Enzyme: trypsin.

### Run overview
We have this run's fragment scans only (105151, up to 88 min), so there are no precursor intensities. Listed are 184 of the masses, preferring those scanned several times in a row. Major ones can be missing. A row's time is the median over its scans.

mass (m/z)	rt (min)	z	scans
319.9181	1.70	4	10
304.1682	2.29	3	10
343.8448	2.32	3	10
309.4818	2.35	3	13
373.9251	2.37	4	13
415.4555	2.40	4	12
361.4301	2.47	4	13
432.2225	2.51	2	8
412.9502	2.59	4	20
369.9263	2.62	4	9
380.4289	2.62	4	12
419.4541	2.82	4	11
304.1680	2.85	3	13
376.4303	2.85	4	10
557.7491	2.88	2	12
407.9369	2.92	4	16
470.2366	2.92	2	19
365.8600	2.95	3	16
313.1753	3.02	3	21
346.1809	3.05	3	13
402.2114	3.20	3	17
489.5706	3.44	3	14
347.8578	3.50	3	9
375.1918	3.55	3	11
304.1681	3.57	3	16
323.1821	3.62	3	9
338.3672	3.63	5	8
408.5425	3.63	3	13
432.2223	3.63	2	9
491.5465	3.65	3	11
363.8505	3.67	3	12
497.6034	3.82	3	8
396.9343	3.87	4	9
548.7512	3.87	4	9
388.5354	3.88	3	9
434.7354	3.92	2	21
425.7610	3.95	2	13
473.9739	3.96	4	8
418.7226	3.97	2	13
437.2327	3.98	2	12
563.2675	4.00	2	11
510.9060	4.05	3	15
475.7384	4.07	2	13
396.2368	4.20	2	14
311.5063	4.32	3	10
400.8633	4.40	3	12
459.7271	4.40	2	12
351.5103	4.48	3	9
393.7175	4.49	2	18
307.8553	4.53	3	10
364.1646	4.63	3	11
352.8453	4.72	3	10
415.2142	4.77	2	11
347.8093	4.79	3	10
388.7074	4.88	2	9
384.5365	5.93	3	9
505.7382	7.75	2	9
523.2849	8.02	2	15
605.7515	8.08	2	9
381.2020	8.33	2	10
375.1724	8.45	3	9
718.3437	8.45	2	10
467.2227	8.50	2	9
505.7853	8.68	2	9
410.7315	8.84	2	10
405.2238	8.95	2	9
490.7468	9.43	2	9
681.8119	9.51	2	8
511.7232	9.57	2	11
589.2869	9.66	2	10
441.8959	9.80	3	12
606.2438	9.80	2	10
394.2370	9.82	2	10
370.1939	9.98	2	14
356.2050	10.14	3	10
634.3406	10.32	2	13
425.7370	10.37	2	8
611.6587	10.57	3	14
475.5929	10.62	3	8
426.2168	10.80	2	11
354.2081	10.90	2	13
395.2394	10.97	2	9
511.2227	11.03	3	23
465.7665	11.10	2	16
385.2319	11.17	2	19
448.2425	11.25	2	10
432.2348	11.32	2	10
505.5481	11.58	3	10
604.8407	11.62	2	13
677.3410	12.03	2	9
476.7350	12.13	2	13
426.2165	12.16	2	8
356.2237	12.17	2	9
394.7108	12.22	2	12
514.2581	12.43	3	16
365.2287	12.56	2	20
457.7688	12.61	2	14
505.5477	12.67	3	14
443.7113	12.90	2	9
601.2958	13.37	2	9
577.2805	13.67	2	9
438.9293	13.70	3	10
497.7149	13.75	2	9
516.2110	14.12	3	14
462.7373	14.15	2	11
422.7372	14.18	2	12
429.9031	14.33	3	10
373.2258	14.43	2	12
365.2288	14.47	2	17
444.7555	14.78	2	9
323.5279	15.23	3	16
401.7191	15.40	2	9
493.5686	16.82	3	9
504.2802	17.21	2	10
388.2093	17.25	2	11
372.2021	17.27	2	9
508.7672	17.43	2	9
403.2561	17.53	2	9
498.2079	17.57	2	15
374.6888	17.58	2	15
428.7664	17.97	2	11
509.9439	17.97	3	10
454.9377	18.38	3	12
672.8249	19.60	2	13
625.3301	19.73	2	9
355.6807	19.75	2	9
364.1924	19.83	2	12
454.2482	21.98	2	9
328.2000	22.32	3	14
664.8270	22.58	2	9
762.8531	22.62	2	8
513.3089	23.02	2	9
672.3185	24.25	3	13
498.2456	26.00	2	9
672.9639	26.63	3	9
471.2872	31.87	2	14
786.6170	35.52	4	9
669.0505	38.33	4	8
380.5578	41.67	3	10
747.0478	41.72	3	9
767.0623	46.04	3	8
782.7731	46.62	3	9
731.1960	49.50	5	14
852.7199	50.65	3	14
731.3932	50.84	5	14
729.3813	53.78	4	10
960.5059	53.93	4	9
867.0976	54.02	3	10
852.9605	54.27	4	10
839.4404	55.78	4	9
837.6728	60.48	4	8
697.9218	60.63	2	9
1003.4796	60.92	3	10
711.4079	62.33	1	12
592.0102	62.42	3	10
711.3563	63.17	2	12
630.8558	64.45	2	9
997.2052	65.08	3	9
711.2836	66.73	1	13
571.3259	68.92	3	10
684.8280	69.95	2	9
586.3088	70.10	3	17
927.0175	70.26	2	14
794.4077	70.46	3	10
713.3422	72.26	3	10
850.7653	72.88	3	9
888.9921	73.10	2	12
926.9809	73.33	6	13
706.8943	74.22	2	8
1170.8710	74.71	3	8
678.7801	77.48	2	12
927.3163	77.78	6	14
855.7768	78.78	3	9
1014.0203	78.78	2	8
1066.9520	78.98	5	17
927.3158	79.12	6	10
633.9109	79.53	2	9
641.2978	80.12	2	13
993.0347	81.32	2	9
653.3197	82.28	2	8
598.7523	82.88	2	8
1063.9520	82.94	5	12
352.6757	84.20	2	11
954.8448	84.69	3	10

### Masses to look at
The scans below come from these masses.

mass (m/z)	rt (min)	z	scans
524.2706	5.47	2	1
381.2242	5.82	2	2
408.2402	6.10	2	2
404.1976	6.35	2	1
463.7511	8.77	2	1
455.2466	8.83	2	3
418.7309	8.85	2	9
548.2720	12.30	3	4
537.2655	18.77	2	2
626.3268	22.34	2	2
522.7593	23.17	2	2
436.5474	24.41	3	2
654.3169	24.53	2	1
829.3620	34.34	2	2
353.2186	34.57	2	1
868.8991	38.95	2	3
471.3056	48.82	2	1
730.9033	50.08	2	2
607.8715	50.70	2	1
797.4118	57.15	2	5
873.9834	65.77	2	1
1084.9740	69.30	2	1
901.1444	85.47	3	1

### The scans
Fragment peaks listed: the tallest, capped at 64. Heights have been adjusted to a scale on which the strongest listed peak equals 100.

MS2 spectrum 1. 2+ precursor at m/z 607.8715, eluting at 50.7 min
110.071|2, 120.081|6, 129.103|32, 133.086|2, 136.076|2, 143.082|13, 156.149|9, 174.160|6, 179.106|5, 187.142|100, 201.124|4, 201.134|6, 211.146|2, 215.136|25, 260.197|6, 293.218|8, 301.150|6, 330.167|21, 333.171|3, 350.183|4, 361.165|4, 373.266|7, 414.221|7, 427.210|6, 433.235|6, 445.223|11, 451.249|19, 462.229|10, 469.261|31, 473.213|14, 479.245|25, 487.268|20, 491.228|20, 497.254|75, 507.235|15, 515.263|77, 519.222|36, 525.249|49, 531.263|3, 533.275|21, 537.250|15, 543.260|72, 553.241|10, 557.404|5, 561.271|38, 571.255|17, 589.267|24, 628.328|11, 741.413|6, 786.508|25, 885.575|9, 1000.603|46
Peak identities: 129.103 -> y1-H2O, 187.142 -> a2, 215.136 -> b2, 260.197 -> y2, 301.150 -> internal-TQA, 330.167 -> b3, 557.404 -> y5, 786.508 -> y7, 885.575 -> y8, 1000.603 -> y9
Leading candidate: TLDVTQALILK (almost certain)

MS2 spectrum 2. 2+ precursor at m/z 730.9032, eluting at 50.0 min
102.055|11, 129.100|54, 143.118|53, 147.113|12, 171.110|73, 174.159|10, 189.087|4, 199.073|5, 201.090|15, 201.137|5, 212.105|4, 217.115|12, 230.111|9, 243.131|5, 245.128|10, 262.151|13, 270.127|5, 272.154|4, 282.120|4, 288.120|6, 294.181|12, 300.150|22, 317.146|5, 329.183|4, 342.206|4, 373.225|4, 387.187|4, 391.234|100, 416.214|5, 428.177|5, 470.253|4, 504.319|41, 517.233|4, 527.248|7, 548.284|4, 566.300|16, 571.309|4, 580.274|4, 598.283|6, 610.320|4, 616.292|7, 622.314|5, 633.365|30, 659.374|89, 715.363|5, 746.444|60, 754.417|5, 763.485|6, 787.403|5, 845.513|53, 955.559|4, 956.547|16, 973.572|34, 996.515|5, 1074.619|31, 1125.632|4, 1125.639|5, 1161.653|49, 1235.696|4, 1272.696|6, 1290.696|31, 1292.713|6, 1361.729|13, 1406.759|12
Peak identities: 102.055 -> Imm-E, 143.118 -> a2, 147.113 -> y1, 171.110 -> b2, 189.087 -> internal-ST, 245.128 -> internal-PF, 288.120 -> internal-AES, 294.181 -> y2, 317.146 -> internal-STQ, 329.183 -> internal-TQV, 373.225 -> y3-H2O, 387.187 -> b4, 391.234 -> y3, 416.214 -> internal-STQV, 504.319 -> y4, 598.283 -> b6-H2O, 616.292 -> b6, 633.365 -> y5, 715.363 -> b7, 746.444 -> y6, 845.513 -> y7, 955.559 -> y8-H2O, 956.547 -> y8-NH3, 973.572 -> y8, 1074.619 -> y9, 1161.653 -> y10, 1290.696 -> y11, 1361.729 -> y12
Leading candidate: VAESTQVLELPFK (almost certain)

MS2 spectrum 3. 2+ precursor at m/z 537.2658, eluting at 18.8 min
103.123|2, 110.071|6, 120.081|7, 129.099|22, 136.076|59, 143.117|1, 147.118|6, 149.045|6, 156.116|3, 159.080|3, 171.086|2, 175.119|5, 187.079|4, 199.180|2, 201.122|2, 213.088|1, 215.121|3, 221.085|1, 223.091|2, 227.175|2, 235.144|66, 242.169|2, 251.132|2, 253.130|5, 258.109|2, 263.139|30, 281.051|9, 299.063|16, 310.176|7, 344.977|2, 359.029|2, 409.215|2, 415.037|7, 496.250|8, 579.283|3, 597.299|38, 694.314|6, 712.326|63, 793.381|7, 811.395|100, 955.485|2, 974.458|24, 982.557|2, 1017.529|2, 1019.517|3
Peak identities: 120.081 -> Imm-F, 136.076 -> Imm-Y, 175.119 -> y1, 235.144 -> a2, 263.139 -> b2, 409.215 -> y3, 496.250 -> y4, 579.283 -> y5-H2O, 597.299 -> y5, 694.314 -> y6-H2O, 712.326 -> y6, 793.381 -> y7-H2O, 811.395 -> y7, 974.458 -> y8
Leading candidate: VYVDTSFSR (almost certain)

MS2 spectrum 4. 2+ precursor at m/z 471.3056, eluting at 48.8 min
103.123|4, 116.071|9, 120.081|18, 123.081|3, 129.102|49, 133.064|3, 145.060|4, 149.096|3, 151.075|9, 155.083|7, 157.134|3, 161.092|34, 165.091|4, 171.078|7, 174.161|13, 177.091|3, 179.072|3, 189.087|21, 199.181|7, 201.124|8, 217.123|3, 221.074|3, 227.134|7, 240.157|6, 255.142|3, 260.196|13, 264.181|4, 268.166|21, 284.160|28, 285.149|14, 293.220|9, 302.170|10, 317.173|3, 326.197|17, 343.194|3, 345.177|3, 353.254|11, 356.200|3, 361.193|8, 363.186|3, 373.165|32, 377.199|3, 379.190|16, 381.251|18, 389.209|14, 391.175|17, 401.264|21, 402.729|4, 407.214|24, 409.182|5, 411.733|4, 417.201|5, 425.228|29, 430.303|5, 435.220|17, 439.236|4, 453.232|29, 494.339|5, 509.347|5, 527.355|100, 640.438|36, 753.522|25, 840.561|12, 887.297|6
Peak identities: 129.102 -> y1-H2O, 161.092 -> a2, 171.078 -> b2-H2O, 189.087 -> b2, 260.196 -> y2, 264.181 -> y5 2+, 268.166 -> internal-LPG, 284.160 -> b3-H2O, 302.170 -> b3, 381.251 -> internal-LLPG, 430.303 -> y4, 527.355 -> y5, 640.438 -> y6, 753.522 -> y7, 840.561 -> y8
Leading candidate: TSLLPGILK (almost certain)

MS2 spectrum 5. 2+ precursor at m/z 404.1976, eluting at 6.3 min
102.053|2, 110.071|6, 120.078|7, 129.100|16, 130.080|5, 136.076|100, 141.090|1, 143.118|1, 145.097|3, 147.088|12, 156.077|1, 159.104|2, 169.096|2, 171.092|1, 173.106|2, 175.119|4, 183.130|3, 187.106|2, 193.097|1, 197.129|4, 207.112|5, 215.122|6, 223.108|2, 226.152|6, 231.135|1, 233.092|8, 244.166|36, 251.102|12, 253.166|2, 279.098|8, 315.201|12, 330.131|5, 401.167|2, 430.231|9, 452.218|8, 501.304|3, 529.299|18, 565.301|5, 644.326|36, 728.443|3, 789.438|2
Peak identities: 136.076 -> Imm-Y, 169.096 -> internal-AP, 244.166 -> y2, 251.102 -> a2, 279.098 -> b2, 315.201 -> y3, 330.131 -> internal-DVD, 401.167 -> internal-DVDA, 430.231 -> y4, 529.299 -> y5, 644.326 -> y6
Leading candidate: YDVDAPK (almost certain)

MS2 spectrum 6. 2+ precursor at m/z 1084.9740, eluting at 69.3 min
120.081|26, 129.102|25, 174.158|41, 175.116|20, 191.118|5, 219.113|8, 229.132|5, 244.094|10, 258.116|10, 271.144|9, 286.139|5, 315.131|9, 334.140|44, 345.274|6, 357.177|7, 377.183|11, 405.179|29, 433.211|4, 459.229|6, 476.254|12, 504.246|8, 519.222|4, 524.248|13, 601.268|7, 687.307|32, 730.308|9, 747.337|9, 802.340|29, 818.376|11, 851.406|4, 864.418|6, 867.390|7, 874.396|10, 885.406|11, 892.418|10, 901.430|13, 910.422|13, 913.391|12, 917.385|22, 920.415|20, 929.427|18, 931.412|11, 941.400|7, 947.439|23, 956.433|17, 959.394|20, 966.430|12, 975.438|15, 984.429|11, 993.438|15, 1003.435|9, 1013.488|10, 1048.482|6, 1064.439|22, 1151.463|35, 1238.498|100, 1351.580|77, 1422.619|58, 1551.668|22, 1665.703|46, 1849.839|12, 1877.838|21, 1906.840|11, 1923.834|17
Peak identities: 120.081 -> Imm-F, 175.116 -> y1, 191.118 -> a2, 219.113 -> b2, 244.094 -> internal-NE, 286.139 -> internal-DAV, 315.131 -> internal-NEA, 334.140 -> b3, 357.177 -> internal-ADAV, 377.183 -> a4, 405.179 -> b4, 476.254 -> a5, 504.246 -> b5, 524.248 -> y4, 601.268 -> b6-NH3, 687.307 -> y5, 730.308 -> b7-NH3, 747.337 -> b7, 802.340 -> y6, 818.376 -> b8, 1064.439 -> y8, 1151.463 -> y9, 1238.498 -> y10, 1351.580 -> y11, 1422.619 -> y12, 1551.668 -> y13, 1665.703 -> y14
Leading candidate: FADAVNEALSSFDDYSFDR (almost certain)

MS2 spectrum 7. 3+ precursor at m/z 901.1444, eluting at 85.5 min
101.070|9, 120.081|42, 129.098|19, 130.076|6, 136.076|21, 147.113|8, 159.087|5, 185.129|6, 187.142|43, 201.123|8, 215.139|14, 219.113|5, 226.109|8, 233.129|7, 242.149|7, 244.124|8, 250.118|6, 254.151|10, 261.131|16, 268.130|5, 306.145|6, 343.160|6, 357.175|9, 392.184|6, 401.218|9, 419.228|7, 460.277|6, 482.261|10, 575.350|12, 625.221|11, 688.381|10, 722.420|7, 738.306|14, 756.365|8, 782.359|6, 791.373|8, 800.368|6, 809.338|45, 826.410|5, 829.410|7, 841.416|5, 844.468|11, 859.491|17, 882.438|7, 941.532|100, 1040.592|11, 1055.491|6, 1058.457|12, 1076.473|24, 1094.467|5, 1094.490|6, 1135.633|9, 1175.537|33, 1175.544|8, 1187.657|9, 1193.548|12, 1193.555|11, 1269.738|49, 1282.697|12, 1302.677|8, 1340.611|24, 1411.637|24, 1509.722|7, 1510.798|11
Peak identities: 101.070 -> Imm-Q, 120.081 -> Imm-F, 136.076 -> Imm-Y, 147.113 -> y1, 187.142 -> a2, 215.139 -> b2, 343.160 -> internal-LND, 357.175 -> internal-DLQ, 392.184 -> internal-LDY, 575.350 -> y5, 722.420 -> y6, 859.491 -> y7, 1135.633 -> y9, 1282.697 -> y10, 1510.798 -> y12
Leading candidate: TLNDLQLDYLDLFYIHFPLAFK with an M+2 precursor (highly likely)

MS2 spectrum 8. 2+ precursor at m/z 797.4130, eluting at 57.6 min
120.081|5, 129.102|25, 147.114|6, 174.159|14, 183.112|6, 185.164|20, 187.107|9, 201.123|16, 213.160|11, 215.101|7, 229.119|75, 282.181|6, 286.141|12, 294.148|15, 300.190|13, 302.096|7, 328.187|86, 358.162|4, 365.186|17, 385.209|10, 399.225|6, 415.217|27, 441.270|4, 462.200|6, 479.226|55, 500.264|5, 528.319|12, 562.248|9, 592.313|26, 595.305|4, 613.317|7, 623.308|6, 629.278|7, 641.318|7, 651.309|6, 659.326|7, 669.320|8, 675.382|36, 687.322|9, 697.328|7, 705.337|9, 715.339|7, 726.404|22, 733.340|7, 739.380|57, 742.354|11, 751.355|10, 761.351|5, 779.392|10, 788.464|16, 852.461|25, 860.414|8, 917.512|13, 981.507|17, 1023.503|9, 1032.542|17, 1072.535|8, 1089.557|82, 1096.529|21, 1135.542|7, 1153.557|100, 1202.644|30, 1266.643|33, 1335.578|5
Peak identities: 120.081 -> Imm-F, 129.102 -> y1-H2O, 147.114 -> y1, 185.164 -> internal-VL-CO, 187.107 -> internal-DV-CO, 201.123 -> a2, 213.160 -> internal-VL, 215.101 -> internal-DV, 229.119 -> b2, 286.141 -> internal-LGD, 294.148 -> y2, 300.190 -> a3, 302.096 -> internal-GDE, 328.187 -> b3, 358.162 -> internal-DEI, 365.186 -> y3, 385.209 -> internal-DVLG, 441.270 -> b4, 462.200 -> y4-NH3, 479.226 -> y4, 592.313 -> y5, 595.305 -> b6-H2O, 613.317 -> b6, 675.382 -> y6-CH4SO, 739.380 -> y6, 742.354 -> b7, 788.464 -> y7-CH4SO, 852.461 -> y7, 917.512 -> y8-CH4SO, 981.507 -> y8, 1032.542 -> y9-CH4SO, 1089.557 -> y10-CH4SO, 1096.529 -> y9, 1135.542 -> y10-H2O, 1153.557 -> y10, 1202.644 -> y11-CH4SO, 1266.643 -> y11
Leading candidate: LDVLGDEIFINAM(+15.99)K (almost certain)

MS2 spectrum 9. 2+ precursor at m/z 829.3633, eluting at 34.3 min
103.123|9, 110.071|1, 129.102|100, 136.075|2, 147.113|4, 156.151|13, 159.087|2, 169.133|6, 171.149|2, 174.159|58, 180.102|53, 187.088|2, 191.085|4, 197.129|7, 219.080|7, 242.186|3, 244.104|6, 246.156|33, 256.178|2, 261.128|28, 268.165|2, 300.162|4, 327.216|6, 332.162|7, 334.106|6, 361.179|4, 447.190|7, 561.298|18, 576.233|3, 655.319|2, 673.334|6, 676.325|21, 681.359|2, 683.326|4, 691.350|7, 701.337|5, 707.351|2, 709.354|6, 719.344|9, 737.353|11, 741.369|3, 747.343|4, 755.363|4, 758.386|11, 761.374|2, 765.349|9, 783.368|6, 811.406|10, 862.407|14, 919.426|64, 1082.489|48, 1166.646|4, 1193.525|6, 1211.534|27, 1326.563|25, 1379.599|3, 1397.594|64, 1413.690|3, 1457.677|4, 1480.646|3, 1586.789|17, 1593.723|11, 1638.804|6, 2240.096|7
Peak identities: 136.075 -> Imm-Y, 191.085 -> internal-M(+15.99)A-CO, 197.129 -> b2-CH4SO, 219.080 -> internal-M(+15.99)A, 246.156 -> y2, 261.128 -> b2, 268.165 -> b3-CH4SO, 332.162 -> b3, 334.106 -> internal-M(+15.99)AD, 361.179 -> y3, 447.190 -> b4, 561.298 -> y5, 576.233 -> b5, 676.325 -> y6, 862.407 -> y7, 919.426 -> y8, 1082.489 -> y9, 1193.525 -> y10-H2O, 1211.534 -> y10, 1326.563 -> y11, 1397.594 -> y12
Leading candidate: IM(+15.99)ADEYGWDVTDAR (almost certain)

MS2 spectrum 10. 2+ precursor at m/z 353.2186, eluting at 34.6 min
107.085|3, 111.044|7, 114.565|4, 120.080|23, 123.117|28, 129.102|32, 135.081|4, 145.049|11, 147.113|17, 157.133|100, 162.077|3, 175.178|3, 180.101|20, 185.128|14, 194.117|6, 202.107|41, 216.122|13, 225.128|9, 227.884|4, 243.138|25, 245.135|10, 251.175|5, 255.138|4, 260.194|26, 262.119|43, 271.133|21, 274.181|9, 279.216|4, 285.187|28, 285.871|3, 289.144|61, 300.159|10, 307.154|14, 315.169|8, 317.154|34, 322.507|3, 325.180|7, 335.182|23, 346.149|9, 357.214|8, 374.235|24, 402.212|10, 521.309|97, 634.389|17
Peak identities: 120.080 -> Imm-F, 129.102 -> y1-H2O, 147.113 -> y1, 157.133 -> a2, 185.128 -> b2, 260.194 -> y2, 262.119 -> internal-GFG, 521.309 -> y5, 634.389 -> y6
Leading candidate: AIGFGIK (highly likely)

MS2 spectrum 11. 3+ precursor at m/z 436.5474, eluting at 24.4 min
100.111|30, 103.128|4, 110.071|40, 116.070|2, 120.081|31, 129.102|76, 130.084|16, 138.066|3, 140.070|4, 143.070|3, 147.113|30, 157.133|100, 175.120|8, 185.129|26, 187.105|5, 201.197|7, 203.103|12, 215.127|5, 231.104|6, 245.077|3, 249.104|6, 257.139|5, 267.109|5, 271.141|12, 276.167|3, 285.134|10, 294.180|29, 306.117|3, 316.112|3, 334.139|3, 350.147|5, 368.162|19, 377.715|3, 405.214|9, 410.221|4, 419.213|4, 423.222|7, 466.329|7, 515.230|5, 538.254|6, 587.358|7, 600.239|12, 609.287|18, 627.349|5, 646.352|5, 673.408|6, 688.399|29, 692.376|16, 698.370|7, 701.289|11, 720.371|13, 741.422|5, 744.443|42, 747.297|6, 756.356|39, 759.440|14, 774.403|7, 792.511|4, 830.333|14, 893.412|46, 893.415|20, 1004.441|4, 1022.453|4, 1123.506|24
Peak identities: 110.071 -> Imm-H, 120.081 -> Imm-F, 129.102 -> y1-H2O, 130.084 -> y1-NH3, 147.113 -> y1, 157.133 -> a2, 185.129 -> b2, 245.077 -> internal-DE, 257.139 -> internal-HF-CO, 267.109 -> internal-EH, 285.134 -> internal-HF, 294.180 -> y2, 316.112 -> internal-ADE, 334.139 -> internal-FAD, 405.214 -> y3-H2O, 423.222 -> y3, 538.254 -> y4, 609.287 -> y5, 756.356 -> y6, 893.415 -> y7, 1004.441 -> y8-H2O, 1022.453 -> y8, 1123.506 -> y9
Leading candidate: AITEHFADEFK (almost certain)

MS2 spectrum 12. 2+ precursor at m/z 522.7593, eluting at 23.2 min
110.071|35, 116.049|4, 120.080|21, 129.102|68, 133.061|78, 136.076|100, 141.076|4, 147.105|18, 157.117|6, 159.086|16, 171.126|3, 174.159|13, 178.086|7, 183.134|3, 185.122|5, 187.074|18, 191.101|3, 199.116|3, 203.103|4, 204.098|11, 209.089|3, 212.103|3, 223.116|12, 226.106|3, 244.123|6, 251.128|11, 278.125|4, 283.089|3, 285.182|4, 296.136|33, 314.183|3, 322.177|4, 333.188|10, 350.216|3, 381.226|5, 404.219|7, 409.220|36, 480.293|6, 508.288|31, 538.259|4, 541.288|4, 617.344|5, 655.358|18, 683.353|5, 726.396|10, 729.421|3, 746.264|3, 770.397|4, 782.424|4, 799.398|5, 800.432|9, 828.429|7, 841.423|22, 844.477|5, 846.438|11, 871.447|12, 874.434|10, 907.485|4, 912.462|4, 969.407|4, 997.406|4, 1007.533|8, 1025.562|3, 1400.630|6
Peak identities: 110.071 -> Imm-H, 120.080 -> Imm-F, 133.061 -> y1, 187.074 -> y2-NH3, 204.098 -> y2, 278.125 -> b3-H2O, 296.136 -> b3, 350.216 -> internal-HLV, 381.226 -> a4, 409.220 -> b4, 480.293 -> a5, 508.288 -> b5, 655.358 -> b6, 726.396 -> b7, 841.423 -> b8, 912.462 -> b9
Leading candidate: SAHLVFADAN (almost certain)

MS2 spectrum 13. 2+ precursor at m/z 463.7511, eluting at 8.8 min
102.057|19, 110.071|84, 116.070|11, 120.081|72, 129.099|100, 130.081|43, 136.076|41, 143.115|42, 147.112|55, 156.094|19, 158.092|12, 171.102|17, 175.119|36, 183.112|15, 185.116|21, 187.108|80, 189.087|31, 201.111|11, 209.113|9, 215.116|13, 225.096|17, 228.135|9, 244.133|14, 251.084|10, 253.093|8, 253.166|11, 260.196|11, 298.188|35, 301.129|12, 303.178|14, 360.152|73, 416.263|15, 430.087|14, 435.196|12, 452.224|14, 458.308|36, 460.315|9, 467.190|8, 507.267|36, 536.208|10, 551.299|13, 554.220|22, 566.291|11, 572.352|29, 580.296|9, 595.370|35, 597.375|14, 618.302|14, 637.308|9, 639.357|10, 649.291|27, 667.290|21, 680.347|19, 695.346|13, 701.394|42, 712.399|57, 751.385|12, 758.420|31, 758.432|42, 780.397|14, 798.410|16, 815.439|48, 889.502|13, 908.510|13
Peak identities: 110.071 -> Imm-H, 147.112 -> y1, 187.108 -> a2, 225.096 -> b4-H2O 2+, 260.196 -> y2, 460.315 -> y4, 467.190 -> b4, 536.208 -> b5-H2O, 554.220 -> b5, 597.375 -> y5, 649.291 -> b6-H2O, 712.399 -> y6, 780.397 -> b7
Leading candidate: DVDHSLLK (almost certain)

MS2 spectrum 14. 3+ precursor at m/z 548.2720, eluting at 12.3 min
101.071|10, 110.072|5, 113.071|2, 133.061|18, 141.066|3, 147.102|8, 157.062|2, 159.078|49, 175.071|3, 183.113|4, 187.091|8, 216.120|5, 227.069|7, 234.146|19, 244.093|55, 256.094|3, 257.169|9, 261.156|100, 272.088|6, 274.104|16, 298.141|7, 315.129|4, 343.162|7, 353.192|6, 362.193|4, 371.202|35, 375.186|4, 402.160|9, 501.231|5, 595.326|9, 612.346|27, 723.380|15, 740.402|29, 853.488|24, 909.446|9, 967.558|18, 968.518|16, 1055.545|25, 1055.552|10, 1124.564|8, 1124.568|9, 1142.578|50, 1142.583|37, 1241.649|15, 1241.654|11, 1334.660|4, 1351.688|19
Peak identities: 101.071 -> Imm-Q, 110.072 -> Imm-H, 141.066 -> b2-H2O, 157.062 -> internal-SS-H2O, 159.078 -> b2, 175.071 -> internal-SS, 234.146 -> y2, 244.093 -> internal-DQ, 256.094 -> b3-H2O, 274.104 -> b3, 315.129 -> internal-ADQ, 343.162 -> internal-DQV, 353.192 -> y3-H2O, 362.193 -> y6-NH3 2+, 371.202 -> y3, 402.160 -> b4, 501.231 -> b5, 595.326 -> y5-NH3, 612.346 -> y5, 723.380 -> y6-NH3, 740.402 -> y6, 853.488 -> y7, 968.518 -> y8, 1055.545 -> y9, 1124.568 -> y10-H2O, 1142.578 -> y10, 1241.649 -> y11, 1351.688 -> y12-H2O
Leading candidate: SADQVSSDLQQIHSK (almost certain)

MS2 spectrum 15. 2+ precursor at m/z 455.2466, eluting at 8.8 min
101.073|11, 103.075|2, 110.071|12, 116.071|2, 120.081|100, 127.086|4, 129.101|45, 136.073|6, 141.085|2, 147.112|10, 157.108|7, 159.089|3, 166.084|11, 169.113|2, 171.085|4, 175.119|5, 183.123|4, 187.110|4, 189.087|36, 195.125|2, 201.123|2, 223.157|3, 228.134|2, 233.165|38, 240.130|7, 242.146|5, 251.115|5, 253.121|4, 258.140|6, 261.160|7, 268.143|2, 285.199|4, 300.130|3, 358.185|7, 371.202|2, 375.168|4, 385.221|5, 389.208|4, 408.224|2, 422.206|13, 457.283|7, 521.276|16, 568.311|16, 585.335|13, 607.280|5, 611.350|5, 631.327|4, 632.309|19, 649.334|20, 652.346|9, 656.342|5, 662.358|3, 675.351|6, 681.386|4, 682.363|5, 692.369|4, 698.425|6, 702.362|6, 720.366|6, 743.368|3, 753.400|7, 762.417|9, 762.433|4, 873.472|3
Peak identities: no assignments
Leading candidate: not identified

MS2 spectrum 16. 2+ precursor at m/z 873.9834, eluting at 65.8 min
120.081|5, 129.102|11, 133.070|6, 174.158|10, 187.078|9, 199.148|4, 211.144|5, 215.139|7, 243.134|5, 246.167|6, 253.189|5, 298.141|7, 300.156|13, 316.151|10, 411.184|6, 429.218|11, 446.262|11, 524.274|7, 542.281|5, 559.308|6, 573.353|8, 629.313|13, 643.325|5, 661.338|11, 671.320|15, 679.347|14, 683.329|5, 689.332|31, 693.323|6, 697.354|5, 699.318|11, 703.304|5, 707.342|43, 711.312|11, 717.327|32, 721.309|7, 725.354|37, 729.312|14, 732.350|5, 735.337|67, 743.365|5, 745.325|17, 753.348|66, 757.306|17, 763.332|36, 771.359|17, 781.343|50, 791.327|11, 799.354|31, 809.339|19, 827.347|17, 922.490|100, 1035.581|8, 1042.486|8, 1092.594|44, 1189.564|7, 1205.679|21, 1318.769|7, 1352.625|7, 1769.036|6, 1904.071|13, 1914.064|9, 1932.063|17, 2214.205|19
Peak identities: 215.139 -> a2, 243.134 -> b2, 300.156 -> b3, 411.184 -> b4-H2O, 524.274 -> b5-H2O, 542.281 -> b5, 573.353 -> y4, 922.490 -> y7, 1035.581 -> y8, 1092.594 -> y9, 1205.679 -> y10, 1318.769 -> y11
Leading candidate: ELGELLGIPHDLVWR (almost certain)

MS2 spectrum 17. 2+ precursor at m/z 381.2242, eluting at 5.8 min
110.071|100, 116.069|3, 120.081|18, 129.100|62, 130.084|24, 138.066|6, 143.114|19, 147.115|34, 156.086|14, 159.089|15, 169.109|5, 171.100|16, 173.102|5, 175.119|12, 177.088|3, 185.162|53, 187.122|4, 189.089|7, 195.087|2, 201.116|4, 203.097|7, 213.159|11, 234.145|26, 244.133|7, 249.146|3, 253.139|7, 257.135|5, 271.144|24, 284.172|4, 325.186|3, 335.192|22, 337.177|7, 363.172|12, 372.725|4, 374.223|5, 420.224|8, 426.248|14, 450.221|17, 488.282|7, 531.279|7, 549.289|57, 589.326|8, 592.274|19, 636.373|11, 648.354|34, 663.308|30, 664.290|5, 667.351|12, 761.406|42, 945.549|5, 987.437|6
Peak identities: 130.084 -> y1-NH3, 147.115 -> y1, 185.162 -> a2, 213.159 -> b2, 234.145 -> y2, 335.192 -> y3, 450.221 -> y4, 531.279 -> y5-H2O, 549.289 -> y5, 648.354 -> y6
Leading candidate: IVVDTSK (almost certain)

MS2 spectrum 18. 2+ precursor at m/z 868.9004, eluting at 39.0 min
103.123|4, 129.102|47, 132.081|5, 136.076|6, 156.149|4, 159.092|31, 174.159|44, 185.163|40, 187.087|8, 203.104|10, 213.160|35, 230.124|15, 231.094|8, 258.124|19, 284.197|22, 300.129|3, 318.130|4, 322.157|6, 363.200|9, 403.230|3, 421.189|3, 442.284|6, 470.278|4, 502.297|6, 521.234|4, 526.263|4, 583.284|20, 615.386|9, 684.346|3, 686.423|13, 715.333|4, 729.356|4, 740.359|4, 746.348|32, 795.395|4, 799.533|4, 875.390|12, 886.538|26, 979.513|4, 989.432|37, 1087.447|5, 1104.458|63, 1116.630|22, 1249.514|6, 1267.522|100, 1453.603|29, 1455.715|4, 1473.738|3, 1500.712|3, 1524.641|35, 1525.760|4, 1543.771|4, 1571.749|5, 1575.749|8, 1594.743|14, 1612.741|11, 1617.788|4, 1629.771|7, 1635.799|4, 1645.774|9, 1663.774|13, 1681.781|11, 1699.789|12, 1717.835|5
Peak identities: 136.076 -> Imm-Y, 159.092 -> Imm-W, 185.163 -> a2, 213.160 -> b2, 258.124 -> internal-AW, 284.197 -> b3, 363.200 -> y3, 421.189 -> internal-AWY, 442.284 -> a4, 470.278 -> b4, 526.263 -> y4, 583.284 -> y5, 746.348 -> y6, 875.390 -> y7, 989.432 -> y8, 1104.458 -> y9, 1249.514 -> y10-H2O, 1267.522 -> y10, 1453.603 -> y11, 1524.641 -> y12
Leading candidate: LVAWYDNEYGYSTR (almost certain)

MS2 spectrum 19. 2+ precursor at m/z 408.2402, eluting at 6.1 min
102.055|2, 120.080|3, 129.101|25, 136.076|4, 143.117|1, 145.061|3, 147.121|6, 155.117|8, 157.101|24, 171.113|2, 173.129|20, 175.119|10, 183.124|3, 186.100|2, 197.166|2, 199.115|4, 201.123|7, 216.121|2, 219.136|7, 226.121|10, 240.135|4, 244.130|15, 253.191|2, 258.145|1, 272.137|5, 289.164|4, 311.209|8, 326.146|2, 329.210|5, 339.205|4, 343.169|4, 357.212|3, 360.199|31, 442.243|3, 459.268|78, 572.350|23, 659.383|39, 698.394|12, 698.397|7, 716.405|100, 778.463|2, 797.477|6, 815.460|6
Peak identities: 129.101 -> a2, 143.117 -> internal-VA-CO, 145.061 -> internal-GS, 171.113 -> internal-VA, 173.129 -> internal-SI-CO, 175.119 -> y1, 201.123 -> internal-SI, 226.121 -> b3-H2O, 240.135 -> internal-GSI-H2O, 244.130 -> b3, 258.145 -> internal-GSI, 272.137 -> y2-NH3, 289.164 -> y2, 339.205 -> b4-H2O, 343.169 -> y3-NH3, 357.212 -> b4, 360.199 -> y3, 442.243 -> y4-NH3, 459.268 -> y4, 572.350 -> y5, 659.383 -> y6, 698.394 -> y7-H2O, 716.405 -> y7
Leading candidate: VGSIVANR (almost certain)

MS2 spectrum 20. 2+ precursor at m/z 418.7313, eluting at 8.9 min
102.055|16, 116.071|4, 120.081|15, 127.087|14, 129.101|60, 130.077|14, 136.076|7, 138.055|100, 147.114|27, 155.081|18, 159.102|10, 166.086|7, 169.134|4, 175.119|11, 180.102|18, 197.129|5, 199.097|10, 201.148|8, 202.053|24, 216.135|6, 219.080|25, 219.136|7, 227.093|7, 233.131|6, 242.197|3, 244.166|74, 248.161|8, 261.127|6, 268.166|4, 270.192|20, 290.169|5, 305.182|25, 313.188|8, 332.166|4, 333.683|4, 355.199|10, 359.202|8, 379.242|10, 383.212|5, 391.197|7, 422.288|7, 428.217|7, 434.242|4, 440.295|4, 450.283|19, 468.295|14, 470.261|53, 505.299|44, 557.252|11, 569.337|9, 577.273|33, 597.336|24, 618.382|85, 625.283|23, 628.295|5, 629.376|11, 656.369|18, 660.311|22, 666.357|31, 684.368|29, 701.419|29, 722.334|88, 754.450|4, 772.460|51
Peak identities: 102.055 -> Imm-E, 129.101 -> y1-H2O, 147.114 -> y1, 155.081 -> b2-CH4SO, 219.080 -> b2, 248.161 -> y2, 268.166 -> b3-CH4SO, 332.166 -> b3, 505.299 -> y4, 618.382 -> y5
Leading candidate: M(+15.99)ALKETK (less likely); AM(+15.99)EKTIK (less likely)
Another sequence also explains some of the peaks.

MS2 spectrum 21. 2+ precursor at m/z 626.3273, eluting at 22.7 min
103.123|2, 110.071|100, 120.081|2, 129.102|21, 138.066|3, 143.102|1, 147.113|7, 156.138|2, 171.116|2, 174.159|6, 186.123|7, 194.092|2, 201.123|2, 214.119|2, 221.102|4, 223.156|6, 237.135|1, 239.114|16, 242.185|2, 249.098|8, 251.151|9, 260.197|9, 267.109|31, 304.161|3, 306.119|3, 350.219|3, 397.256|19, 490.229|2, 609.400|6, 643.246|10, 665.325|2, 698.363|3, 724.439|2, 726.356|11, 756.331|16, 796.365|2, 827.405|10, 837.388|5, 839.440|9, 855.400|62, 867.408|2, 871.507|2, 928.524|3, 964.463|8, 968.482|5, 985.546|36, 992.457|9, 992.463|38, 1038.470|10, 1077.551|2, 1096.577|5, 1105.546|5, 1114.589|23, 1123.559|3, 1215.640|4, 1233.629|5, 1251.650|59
Peak identities: 110.071 -> Imm-H, 120.081 -> Imm-F, 129.102 -> y1-H2O, 147.113 -> y1, 223.156 -> internal-HI-CO, 237.135 -> internal-VH, 239.114 -> a2, 242.185 -> y2-H2O, 249.098 -> b2-H2O, 251.151 -> internal-HI, 260.197 -> y2, 267.109 -> b2, 306.119 -> b3-H2O, 350.219 -> internal-LVH, 397.256 -> y3, 643.246 -> b6, 724.439 -> y6, 756.331 -> b7, 827.405 -> a8, 837.388 -> b8-H2O, 855.400 -> b8, 871.507 -> y7, 928.524 -> y8, 964.463 -> a9, 985.546 -> y9, 992.457 -> b9, 1077.551 -> a10, 1096.577 -> y10-H2O, 1105.546 -> b10, 1114.589 -> y10, 1251.650 -> prec
Leading candidate: HEGGFDLVHIK (almost certain)

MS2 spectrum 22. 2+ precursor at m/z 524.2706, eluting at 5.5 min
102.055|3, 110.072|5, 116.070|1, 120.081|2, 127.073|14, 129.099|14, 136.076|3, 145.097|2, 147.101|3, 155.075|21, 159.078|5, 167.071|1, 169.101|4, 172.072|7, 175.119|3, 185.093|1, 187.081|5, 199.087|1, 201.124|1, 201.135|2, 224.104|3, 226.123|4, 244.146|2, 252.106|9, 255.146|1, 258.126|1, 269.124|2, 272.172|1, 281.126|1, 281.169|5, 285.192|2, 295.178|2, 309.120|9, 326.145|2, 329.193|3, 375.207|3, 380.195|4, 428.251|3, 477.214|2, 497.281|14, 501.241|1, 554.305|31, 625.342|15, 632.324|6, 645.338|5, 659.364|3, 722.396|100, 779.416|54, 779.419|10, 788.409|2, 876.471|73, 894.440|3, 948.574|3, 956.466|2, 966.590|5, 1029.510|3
Peak identities: 172.072 -> b2, 175.119 -> y1, 255.146 -> y2-NH3, 269.124 -> b3, 272.172 -> y2, 309.120 -> b4-NH3, 326.145 -> b4, 329.193 -> y3, 380.195 -> internal-PGPAG, 477.214 -> b6-NH3, 497.281 -> y5, 554.305 -> y6, 625.342 -> y7, 722.396 -> y8, 779.416 -> y9, 876.471 -> y10
Leading candidate: GNPGPAGPAGPR (almost certain)

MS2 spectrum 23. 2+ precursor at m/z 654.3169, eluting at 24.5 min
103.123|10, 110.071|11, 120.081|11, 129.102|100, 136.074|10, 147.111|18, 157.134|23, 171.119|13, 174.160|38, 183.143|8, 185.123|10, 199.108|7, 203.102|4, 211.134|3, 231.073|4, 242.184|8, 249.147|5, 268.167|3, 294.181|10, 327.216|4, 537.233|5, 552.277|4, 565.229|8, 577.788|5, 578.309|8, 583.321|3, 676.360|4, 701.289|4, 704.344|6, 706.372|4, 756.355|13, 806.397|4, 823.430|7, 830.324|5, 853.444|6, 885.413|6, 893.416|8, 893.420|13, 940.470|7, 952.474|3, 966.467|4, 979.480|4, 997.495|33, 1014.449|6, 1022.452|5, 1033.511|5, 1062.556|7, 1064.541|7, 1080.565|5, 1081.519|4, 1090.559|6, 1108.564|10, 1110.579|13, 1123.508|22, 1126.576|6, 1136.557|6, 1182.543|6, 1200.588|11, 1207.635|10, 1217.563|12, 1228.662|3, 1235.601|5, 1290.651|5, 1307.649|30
Same neutral mass as scan 11, at another charge and at about the same time. The peaks in common include that scan's y1, y2, y6, y7, y8 and y9.
Peak identities: 110.071 -> Imm-H, 120.081 -> Imm-F, 129.102 -> y1-H2O, 147.111 -> y1, 157.134 -> a2, 268.167 -> b3-H2O, 294.181 -> y2, 552.277 -> b5, 756.355 -> y6, 885.413 -> b8, 893.416 -> y7, 1014.449 -> b9, 1022.452 -> y8, 1123.508 -> y9
Leading candidate: AITEHFADEFK (almost certain)

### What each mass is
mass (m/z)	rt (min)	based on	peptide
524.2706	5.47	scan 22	GNPGPAGPAGPR
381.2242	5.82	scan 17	IVVDTSK
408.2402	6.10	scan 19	VGSIVANR
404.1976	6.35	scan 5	YDVDAPK
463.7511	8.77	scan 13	DVDHSLLK
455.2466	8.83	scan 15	unknown
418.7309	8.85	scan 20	M(+15.99)ALKETK (only a guess)
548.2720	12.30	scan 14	SADQVSSDLQQIHSK
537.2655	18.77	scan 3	VYVDTSFSR
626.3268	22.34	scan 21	HEGGFDLVHIK
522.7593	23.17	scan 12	SAHLVFADAN
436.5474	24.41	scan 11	AITEHFADEFK
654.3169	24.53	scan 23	AITEHFADEFK
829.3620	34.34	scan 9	IM(+15.99)ADEYGWDVTDAR
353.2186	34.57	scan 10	AIGFGIK
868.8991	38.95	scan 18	LVAWYDNEYGYSTR
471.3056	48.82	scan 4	TSLLPGILK
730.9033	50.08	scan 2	VAESTQVLELPFK
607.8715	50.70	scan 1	TLDVTQALILK
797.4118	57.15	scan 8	LDVLGDEIFINAM(+15.99)K
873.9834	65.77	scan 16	ELGELLGIPHDLVWR
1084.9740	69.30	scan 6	FADAVNEALSSFDDYSFDR
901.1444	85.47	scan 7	TLNDLQLDYLDLFYIHFPLAFK with an M+2 precursor